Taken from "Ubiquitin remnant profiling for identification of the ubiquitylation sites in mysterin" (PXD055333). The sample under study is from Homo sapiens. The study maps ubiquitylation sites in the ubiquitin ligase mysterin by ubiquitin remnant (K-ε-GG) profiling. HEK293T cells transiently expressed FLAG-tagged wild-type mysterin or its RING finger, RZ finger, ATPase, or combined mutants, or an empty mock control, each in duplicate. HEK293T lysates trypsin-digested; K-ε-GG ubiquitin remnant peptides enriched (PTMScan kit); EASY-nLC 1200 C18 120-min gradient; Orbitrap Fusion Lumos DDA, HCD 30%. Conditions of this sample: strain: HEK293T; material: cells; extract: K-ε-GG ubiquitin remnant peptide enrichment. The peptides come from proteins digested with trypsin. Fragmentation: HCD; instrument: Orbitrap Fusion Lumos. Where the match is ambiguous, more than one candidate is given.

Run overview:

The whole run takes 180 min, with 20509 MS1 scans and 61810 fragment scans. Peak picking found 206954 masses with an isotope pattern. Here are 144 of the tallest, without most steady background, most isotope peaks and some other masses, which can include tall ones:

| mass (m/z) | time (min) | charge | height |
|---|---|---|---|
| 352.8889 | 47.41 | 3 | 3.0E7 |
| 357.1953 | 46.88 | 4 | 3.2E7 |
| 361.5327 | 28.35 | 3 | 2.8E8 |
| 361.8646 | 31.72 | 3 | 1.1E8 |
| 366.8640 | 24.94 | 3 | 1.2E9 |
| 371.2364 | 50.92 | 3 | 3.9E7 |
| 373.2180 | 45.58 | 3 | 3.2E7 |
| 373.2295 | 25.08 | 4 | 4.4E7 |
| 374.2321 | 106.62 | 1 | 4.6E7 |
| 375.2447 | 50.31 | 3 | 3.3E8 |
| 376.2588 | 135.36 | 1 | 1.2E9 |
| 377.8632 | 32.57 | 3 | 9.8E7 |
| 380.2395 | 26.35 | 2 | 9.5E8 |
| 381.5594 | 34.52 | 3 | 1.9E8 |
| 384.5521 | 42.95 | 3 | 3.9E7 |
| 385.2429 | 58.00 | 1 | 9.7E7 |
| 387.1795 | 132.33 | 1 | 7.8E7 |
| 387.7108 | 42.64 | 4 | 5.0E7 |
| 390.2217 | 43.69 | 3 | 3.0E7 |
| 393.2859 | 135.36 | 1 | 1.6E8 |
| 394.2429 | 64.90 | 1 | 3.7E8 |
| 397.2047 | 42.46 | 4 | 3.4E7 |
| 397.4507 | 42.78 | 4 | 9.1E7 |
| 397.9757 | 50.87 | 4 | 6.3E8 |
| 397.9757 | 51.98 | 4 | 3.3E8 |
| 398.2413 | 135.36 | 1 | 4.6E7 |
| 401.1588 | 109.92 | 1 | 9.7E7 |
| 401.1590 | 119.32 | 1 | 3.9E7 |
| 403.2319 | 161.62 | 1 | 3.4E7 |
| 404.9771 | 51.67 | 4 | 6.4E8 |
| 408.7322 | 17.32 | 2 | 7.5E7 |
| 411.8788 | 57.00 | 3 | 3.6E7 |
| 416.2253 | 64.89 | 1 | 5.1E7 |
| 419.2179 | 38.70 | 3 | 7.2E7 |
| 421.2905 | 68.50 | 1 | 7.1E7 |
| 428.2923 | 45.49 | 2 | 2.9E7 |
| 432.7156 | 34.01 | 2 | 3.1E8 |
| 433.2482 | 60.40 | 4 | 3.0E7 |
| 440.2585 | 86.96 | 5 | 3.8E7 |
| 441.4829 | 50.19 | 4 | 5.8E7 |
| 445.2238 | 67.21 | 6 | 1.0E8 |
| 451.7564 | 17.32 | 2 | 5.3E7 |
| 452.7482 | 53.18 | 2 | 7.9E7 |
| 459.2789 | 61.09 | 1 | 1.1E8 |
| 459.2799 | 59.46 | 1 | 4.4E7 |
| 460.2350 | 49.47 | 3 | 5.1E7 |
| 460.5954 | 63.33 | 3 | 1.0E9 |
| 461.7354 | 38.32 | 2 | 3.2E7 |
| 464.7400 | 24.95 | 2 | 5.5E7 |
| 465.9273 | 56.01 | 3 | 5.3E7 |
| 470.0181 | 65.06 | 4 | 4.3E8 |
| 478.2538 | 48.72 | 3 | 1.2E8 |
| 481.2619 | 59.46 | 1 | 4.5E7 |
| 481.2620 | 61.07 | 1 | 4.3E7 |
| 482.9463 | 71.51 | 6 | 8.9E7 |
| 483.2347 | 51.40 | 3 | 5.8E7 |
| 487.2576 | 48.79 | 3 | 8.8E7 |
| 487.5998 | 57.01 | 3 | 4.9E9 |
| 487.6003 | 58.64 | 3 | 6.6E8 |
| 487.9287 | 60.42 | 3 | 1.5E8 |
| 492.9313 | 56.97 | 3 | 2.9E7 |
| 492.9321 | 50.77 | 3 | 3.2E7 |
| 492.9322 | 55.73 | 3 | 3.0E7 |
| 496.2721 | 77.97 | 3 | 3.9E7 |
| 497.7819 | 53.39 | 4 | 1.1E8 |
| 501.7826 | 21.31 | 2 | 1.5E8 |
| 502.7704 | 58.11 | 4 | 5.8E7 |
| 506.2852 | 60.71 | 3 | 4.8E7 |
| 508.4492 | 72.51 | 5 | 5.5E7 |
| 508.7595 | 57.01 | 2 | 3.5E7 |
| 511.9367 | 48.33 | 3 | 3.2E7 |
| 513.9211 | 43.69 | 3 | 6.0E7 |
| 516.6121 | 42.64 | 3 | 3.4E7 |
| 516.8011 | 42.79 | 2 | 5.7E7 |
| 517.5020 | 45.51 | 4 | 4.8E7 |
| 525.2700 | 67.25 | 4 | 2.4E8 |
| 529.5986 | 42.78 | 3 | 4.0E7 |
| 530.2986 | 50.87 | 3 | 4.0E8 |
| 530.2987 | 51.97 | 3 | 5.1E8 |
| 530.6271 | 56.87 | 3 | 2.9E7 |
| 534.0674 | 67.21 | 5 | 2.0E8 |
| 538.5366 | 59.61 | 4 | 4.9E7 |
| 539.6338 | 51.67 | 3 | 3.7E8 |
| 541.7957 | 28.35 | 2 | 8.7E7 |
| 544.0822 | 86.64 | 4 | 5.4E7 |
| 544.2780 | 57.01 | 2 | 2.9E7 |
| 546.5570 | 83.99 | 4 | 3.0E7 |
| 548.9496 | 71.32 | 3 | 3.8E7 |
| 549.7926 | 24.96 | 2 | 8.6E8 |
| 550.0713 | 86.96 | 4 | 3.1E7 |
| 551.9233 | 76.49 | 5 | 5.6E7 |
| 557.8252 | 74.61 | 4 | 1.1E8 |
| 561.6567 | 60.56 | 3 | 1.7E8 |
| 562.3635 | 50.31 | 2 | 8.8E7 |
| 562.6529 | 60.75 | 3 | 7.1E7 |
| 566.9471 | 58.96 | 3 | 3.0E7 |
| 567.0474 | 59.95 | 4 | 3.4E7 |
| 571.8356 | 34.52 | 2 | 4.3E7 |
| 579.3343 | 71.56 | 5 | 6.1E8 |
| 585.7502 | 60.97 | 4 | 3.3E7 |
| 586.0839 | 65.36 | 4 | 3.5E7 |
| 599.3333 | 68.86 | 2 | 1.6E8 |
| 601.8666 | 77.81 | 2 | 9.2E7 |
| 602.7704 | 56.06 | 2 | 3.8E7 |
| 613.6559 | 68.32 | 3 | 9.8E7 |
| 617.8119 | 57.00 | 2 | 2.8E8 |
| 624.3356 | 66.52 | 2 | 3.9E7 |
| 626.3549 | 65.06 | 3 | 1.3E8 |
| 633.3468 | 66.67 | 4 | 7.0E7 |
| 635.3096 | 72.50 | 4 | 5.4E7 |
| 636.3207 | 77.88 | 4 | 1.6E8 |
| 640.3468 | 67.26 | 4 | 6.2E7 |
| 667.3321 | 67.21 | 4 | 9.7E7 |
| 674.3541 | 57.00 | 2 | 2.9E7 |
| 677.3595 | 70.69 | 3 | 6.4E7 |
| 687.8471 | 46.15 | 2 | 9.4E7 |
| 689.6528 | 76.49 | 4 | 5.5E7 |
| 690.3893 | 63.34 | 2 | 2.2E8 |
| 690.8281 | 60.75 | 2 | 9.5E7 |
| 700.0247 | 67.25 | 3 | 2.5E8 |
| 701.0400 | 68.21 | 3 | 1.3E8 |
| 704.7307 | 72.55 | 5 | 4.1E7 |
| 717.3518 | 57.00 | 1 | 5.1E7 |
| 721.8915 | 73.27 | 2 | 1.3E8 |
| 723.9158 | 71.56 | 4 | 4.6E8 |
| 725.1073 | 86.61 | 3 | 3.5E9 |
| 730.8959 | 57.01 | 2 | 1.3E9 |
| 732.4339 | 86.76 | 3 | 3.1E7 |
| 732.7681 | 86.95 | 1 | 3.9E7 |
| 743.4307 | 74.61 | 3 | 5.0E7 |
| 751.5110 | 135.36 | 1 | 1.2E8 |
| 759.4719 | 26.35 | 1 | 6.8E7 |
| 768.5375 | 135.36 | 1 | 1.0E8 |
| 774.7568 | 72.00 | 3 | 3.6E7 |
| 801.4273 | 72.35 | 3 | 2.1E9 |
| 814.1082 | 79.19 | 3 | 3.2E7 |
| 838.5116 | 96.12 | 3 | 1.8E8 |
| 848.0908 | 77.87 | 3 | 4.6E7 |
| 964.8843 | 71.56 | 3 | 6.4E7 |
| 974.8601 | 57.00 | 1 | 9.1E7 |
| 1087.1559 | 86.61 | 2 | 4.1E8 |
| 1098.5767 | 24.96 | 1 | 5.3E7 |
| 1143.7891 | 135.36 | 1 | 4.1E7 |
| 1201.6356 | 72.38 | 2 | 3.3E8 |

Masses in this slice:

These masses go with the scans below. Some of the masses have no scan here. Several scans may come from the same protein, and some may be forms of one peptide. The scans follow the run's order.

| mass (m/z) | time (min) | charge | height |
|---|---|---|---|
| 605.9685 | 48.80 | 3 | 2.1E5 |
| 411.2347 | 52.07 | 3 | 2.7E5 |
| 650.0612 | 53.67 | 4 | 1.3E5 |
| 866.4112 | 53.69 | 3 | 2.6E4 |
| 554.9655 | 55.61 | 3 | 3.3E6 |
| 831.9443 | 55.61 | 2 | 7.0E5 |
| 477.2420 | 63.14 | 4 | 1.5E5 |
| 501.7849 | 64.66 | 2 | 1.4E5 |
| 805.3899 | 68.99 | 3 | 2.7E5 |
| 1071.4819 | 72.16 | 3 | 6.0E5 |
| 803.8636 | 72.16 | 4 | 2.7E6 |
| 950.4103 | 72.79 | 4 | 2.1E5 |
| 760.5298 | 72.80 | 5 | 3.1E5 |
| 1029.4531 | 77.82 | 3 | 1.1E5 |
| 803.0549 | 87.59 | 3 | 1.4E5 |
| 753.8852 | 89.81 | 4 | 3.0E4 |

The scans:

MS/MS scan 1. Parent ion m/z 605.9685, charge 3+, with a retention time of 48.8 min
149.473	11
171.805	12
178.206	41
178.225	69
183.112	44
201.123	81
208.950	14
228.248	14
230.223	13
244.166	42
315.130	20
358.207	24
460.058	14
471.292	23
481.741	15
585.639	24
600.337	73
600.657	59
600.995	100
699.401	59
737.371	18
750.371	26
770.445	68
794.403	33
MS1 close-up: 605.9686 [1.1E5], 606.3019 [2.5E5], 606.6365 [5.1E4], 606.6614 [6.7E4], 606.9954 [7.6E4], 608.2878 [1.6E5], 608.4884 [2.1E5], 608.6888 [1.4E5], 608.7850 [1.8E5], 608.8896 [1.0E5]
Interpretation: EVAQDC[Carbamidomethyl]TK[GG]AVELNPK
Est. probability: 99%
From: Mitochondrial import receptor subunit TOM70 (TOMM70, O94826)
Assignments: 201.123 = a2 | 244.166 = y2 | 315.130 = AQD internal | 358.207 = y3 | 471.292 = y4 | 600.337 = y5 | 699.401 = y6 | 750.371 = y12-NH3²⁺ | 770.445 = y7 | 794.403 = y13²⁺

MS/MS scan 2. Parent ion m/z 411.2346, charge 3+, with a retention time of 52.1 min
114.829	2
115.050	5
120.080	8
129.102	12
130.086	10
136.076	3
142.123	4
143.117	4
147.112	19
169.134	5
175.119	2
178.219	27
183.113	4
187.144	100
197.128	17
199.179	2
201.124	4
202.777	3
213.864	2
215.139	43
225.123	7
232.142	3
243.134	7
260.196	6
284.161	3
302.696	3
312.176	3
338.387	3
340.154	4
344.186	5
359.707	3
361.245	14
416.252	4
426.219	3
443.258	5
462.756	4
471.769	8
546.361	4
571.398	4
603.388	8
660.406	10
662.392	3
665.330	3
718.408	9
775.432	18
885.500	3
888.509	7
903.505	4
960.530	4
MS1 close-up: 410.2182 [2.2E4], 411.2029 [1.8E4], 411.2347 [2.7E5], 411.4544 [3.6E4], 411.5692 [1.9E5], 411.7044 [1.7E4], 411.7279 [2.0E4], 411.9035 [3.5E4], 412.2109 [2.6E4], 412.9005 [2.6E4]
Interpretation: TIELDGK[GG]TIK
Est. probability: 99%
From: Ras-related protein Rab-1A (RAB1A, P62820) (or a close relative)
Assignments: 129.102 = y1-H2O | 130.086 = y1-NH3 | 147.112 = y1 | 187.144 = a2 | 197.128 = b2-H2O | 215.139 = b2 | 225.123 = IE-H2O internal | 243.134 = IE internal | 260.196 = y2 | 344.186 = b3 | 361.245 = y3 | 603.388 = y4 | 660.406 = y5 | 775.432 = y6 | 888.509 = y7

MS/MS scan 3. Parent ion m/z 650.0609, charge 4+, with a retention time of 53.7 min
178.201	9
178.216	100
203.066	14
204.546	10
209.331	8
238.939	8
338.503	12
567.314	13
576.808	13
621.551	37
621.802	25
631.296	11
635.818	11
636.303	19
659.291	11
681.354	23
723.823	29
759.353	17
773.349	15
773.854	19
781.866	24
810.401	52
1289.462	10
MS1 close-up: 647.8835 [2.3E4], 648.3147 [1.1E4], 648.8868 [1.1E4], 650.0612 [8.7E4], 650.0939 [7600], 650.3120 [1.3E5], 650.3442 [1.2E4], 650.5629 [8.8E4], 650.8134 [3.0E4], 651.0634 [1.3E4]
Interpretation: SDEDKDKEGEALEVK[GG]ENSGYLK
Est. probability: 90%
From: Mitochondrial import receptor subunit TOM70 (TOMM70, O94826)
Assignments: 203.066 = b2 | 567.314 = y5 | 659.291 = b12²⁺ | 681.354 = y6 | 723.823 = b13²⁺ | 773.349 = b14²⁺ | 773.854 = b14²⁺+i | 810.401 = y7

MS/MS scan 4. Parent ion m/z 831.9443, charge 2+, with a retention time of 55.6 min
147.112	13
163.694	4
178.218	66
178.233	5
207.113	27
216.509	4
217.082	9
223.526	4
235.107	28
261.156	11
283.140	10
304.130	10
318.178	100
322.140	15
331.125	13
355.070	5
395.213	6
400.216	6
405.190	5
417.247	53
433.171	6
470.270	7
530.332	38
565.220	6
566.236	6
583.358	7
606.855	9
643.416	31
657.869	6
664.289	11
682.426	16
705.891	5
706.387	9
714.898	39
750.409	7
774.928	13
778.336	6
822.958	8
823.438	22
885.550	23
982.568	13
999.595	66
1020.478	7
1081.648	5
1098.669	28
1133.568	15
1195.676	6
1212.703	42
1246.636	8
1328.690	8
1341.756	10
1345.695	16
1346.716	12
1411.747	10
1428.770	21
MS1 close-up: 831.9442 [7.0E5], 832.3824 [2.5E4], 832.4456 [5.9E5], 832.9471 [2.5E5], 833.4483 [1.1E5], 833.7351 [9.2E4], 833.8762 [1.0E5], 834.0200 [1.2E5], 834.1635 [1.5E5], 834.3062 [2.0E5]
Interpretation: YASENVNK[GG]LLVGNK
Est. probability: 99%
From: Ras-related protein Rab-1A (RAB1A, P62820) (or a close relative)
Assignments: 147.112 = y1 | 207.113 = a2 | 217.082 = SE internal | 235.107 = b2 | 261.156 = y2 | 304.130 = b3-H2O | 318.178 = y3 | 322.140 = b3 | 331.125 = SEN internal | 400.216 = y4-NH3 | 417.247 = y4 | 433.171 = b4-H2O | 470.270 = NK[GG]L internal | 530.332 = y5 | 565.220 = b5 | 583.358 = NK[GG]LL internal | 606.855 = y10²⁺ | 643.416 = y6 | 664.289 = b6 | 705.891 = y12-H2O²⁺ | 706.387 = y12-NH3²⁺ | 714.898 = y12²⁺ | 750.409 = y13²⁺ | 778.336 = b7 | 823.438 = p-NH3²⁺ | 885.550 = y7 | 982.568 = y8-NH3 | 999.595 = y8 | 1020.478 = b8 | 1081.648 = y9-NH3 | 1098.669 = y9 | 1133.568 = b9 | 1195.676 = y10-NH3 | 1212.703 = y10 | 1246.636 = b10 | 1328.690 = b11-NH3 | 1341.756 = y11 | 1345.695 = b11 | 1411.747 = y12-NH3 | 1428.770 = y12

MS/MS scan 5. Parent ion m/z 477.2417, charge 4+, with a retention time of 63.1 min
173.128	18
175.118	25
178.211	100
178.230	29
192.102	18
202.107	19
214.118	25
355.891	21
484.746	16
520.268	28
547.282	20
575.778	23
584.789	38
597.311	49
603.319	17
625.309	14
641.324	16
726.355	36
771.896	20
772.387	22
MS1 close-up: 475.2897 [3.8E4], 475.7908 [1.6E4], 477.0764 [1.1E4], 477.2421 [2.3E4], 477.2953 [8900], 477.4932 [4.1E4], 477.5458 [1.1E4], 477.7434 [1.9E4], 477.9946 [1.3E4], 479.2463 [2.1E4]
Interpretation: YTVNFLEAK[GG]EGDLHR
Est. probability: 99%
From: Histone-arginine methyltransferase CARM1 (CARM1, Q86X55)
Assignments: 175.118 = y1 | 214.118 = VN internal | 484.746 = y7²⁺ | 520.268 = y8²⁺ | 575.778 = y9-H2O²⁺ | 584.789 = y9²⁺ | 597.311 = y5 | 625.309 = b5 | 641.324 = y10²⁺ | 726.355 = y6 | 771.896 = y12²⁺

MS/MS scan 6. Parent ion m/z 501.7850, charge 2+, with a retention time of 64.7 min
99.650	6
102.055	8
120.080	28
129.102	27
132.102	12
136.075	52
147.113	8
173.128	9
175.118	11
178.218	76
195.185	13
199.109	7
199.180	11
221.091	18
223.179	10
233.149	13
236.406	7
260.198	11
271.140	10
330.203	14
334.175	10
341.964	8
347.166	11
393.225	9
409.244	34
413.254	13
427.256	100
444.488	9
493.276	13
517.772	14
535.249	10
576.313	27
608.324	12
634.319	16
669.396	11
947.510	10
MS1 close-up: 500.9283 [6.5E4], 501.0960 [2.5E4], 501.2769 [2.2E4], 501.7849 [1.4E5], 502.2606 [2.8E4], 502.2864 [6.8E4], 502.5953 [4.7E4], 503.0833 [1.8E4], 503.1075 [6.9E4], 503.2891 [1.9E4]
Interpretation: YGLK[GG]PPTL
Est. probability: 99%
From: Mitochondrial import receptor subunit TOM70 (TOMM70, O94826)
Assignments: 132.102 = y1 | 136.075 = imm(Y) | 199.109 = PT internal | 221.091 = b2 | 233.149 = y2 | 330.203 = y3 | 334.175 = b3 | 409.244 = y4-H2O | 427.256 = y4 | 493.276 = p-NH3²⁺ | 576.313 = b4 | 669.396 = y5

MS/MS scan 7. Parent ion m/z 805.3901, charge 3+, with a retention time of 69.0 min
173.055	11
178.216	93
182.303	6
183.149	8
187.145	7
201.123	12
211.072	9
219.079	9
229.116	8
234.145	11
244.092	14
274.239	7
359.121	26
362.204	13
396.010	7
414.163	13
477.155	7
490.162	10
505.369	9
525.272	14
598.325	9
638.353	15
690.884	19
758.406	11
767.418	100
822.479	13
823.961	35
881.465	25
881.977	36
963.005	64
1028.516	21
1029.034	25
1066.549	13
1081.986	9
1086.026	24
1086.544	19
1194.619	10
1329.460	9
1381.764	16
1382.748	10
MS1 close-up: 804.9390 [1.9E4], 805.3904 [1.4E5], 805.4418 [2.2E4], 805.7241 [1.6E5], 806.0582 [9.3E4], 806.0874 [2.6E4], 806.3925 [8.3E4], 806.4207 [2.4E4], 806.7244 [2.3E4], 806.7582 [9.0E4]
Interpretation: GDADMYDLPK[GG]KEDALLYQSK
Est. probability: 80%
Could also be: GDADMYDLPKK[GG]EDALLYQSK (15%)
Too few site-determining ions to place the modification firmly.
From: Emerin (EMD, P50402)
Assignments for the first candidate: 173.055 = b2 | 201.123 = DL-CO internal | 229.116 = DL internal | 234.145 = y2 | 244.092 = b3 | 359.121 = b4 | 362.204 = y3 | 490.162 = b5 | 525.272 = y4 | 638.353 = y5 | 758.406 = y12-H2O²⁺ | 767.418 = y12²⁺ | 822.479 = y7 | 823.961 = y13²⁺ | 881.465 = y14²⁺ | 963.005 = y15²⁺ | 1028.516 = y16²⁺ | 1066.549 = y9 | 1081.986 = b18-H2O²⁺ | 1086.026 = y17²⁺ | 1194.619 = y10

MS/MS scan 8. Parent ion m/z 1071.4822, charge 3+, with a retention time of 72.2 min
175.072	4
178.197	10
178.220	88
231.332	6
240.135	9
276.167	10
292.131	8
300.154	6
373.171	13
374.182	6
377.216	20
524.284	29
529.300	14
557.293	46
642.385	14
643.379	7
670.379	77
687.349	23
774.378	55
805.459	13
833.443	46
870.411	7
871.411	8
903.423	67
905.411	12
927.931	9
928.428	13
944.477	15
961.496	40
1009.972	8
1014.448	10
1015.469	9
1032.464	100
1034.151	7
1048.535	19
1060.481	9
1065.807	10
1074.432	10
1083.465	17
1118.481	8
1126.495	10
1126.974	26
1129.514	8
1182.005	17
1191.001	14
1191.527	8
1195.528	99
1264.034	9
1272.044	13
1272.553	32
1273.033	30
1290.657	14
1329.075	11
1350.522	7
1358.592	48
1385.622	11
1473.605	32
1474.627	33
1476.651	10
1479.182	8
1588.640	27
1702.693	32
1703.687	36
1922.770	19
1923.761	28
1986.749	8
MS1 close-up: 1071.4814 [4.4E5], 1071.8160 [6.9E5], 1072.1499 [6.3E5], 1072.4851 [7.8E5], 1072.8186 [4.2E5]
Interpretation: KEDALLYQSK[GG]GYNDDYYEESYFTTR
Est. probability: 99%
From: Emerin (EMD, P50402)
Assignments: 240.135 = b2-H2O | 276.167 = y2 | 292.131 = YQ internal | 300.154 = DAL internal | 373.171 = b3 | 377.216 = y3 | 524.284 = y4 | 529.300 = a5 | 557.293 = b5 | 642.385 = a6 | 670.379 = b6 | 687.349 = y5 | 774.378 = y6 | 833.443 = b7 | 870.411 = b14²⁺ | 903.423 = y7 | 927.931 = b15²⁺ | 928.428 = b15²⁺+i | 944.477 = b8-NH3 | 961.496 = b8 | 1014.448 = y8-H2O | 1032.464 = y8 | 1048.535 = b9 | 1065.807 = p-NH3³⁺ | 1074.432 = y16-NH3²⁺ | 1182.005 = y18-NH3²⁺ | 1195.528 = y9 | 1272.044 = y19²⁺ | 1272.553 = y19²⁺+i | 1290.657 = b10 | 1358.592 = y10 | 1473.605 = y11 | 1588.640 = y12 | 1702.693 = y13 | 1703.687 = y13+i | 1922.770 = y15 | 1923.761 = y15+i

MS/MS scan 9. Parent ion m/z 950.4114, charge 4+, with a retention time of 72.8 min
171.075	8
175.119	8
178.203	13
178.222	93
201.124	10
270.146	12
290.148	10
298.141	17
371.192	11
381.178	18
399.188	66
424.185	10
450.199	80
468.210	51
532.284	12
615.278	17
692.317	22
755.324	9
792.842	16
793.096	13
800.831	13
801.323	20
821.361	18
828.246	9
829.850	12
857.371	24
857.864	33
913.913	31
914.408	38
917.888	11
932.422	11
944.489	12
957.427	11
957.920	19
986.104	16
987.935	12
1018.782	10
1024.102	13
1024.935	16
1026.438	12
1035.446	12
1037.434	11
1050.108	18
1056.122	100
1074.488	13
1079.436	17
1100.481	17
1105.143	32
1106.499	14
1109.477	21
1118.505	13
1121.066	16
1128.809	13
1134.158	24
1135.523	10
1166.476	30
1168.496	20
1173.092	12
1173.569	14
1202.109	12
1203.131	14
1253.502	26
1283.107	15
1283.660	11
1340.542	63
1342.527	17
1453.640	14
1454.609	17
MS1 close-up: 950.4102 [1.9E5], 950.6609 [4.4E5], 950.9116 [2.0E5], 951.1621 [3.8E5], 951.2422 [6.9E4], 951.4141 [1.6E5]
Interpretation: [Gln->pyro-Glu]-QSVTSFPDADAFHHQVHDDDLLSSSEEEC[Carbamidomethyl]K[GG]DR
Est. probability: 90%
From: Emerin (EMD, P50402)
Assignments: 171.075 = a2 | 175.119 = y1 | 201.124 = VT internal | 270.146 = a3 | 290.148 = y2 | 298.141 = b3 | 371.192 = a4 | 381.178 = b4-H2O | 399.188 = b4 | 468.210 = b5-H2O | 532.284 = y3 | 615.278 = b6-H2O | 692.317 = y4 | 821.361 = y5 | 1024.935 = y16²⁺ | 1056.122 = y26³⁺ | 1079.436 = y7 | 1105.143 = y27³⁺ | 1134.158 = y28³⁺ | 1166.476 = y8 | 1253.502 = y9 | 1340.542 = y10 | 1453.640 = y11

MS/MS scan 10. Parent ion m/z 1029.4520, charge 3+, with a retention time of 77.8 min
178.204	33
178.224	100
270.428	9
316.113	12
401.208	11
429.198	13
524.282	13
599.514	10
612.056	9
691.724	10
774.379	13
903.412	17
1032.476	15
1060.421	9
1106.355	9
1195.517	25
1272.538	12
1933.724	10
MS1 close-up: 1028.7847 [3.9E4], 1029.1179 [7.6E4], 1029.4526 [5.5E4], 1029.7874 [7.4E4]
Interpretation: EDALLYQSK[GG]GYNDDYYEESYFTTR at M+2
Est. probability: 90%
From: Emerin (EMD, P50402)
Assignments: 316.113 = b3 | 429.198 = b4 | 524.282 = y4 | 774.379 = y6 | 903.412 = y7 | 1032.476 = y8 | 1195.517 = y9 | 1272.538 = b20-NH3²⁺

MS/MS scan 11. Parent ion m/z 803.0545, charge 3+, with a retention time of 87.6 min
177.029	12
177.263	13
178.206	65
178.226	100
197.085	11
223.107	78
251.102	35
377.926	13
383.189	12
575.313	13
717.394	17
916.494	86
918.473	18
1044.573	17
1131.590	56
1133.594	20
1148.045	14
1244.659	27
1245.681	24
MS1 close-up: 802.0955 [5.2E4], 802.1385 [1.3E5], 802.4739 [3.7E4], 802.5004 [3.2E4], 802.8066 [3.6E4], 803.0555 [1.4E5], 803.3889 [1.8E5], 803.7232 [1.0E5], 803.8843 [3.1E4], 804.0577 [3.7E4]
Interpretation: SYFSSFTDDIISQPMLK[GG]GEK
Est. probability: 80%
Could also be: SYFSSFTDDIISQPMLKGEK[GG] (10%)
Too few site-determining ions to place the modification firmly.
From: Mitochondrial import receptor subunit TOM70 (TOMM70, O94826)
Assignments for the first candidate: 223.107 = a2 | 251.102 = b2 | 575.313 = y4 | 916.494 = y7 | 918.473 = y15²⁺ | 1131.590 = y9 | 1244.659 = y10

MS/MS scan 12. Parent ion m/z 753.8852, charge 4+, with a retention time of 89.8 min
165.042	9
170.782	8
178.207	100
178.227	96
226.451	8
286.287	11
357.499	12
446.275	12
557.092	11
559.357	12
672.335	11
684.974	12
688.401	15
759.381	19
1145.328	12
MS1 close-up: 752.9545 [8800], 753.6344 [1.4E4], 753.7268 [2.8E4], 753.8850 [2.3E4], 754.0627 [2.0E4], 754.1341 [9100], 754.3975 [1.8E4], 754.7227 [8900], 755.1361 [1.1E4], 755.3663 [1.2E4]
Interpretation: ATTAVPMGPSLPTTSPRGAPSC[Carbamidomethyl]RC[Carbamidomethyl]LTGLR
Est. probability: 60%
Could also be: something else (40%)
From: Isoform 2 of Pre-mRNA-splicing factor ISY1 homolog (ISY1, Q9ULR0-1), if the peptide is right
Assignments: 446.275 = y4 | 559.357 = y5 | 672.335 = b7

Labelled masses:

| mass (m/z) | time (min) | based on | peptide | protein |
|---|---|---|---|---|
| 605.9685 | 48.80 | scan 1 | EVAQDC[Carbamidomethyl]TK[GG]AVELNPK | TOMM70 |
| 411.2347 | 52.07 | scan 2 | TIELDGK[GG]TIK | RAB1A (or a close relative) |
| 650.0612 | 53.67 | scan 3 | SDEDKDKEGEALEVK[GG]ENSGYLK | TOMM70 |
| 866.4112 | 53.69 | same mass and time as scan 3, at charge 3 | SDEDKDKEGEALEVK[GG]ENSGYLK | TOMM70 |
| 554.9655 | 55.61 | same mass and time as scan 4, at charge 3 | YASENVNK[GG]LLVGNK | RAB1A (or a close relative) |
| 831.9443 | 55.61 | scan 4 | YASENVNK[GG]LLVGNK | RAB1A (or a close relative) |
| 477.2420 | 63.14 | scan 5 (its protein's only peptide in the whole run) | YTVNFLEAK[GG]EGDLHR | CARM1 (rests on one peptide) |
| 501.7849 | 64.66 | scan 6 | YGLK[GG]PPTL | TOMM70 |
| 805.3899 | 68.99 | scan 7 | GDADMYDLPK[GG]KEDALLYQSK (site uncertain) | EMD |
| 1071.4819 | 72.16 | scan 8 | KEDALLYQSK[GG]GYNDDYYEESYFTTR | EMD |
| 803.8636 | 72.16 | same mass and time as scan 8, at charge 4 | KEDALLYQSK[GG]GYNDDYYEESYFTTR | EMD |
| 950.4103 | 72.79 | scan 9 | [Gln->pyro-Glu]-QSVTSFPDADAFHHQVHDDDLLSSSEEEC[Carbamidomethyl]K[GG]DR | EMD |
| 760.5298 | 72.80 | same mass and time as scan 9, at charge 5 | [Gln->pyro-Glu]-QSVTSFPDADAFHHQVHDDDLLSSSEEEC[Carbamidomethyl]K[GG]DR | EMD |
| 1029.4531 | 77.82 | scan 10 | EDALLYQSK[GG]GYNDDYYEESYFTTR at M+2 | EMD |
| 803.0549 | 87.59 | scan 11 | SYFSSFTDDIISQPMLK[GG]GEK (site uncertain) | TOMM70 |
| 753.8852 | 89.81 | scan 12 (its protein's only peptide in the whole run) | ATTAVPMGPSLPTTSPRGAPSC[Carbamidomethyl]RC[Carbamidomethyl]LTGLR (uncertain) | ISY1, if the peptide is right (rests on one peptide) |

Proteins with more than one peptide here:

- Scans 1, 3, 6 and 11: 4 peptides of Mitochondrial import receptor subunit TOM70 (TOMM70, O94826). These scans cover residues 171-185, 259-300 and 601-608 of its 608 residues.
- Scans 2 and 4: 2 peptides of Ras-related protein Rab-1A (RAB1A, P62820). These scans cover residues 52-61 and 112-125 of its 205 residues. Each could also come from a close relative.
- Scans 7, 8, 9 and 10: 4 peptides of Emerin (EMD, P50402). These scans cover residues 69-103 and 119-150 of its 254 residues.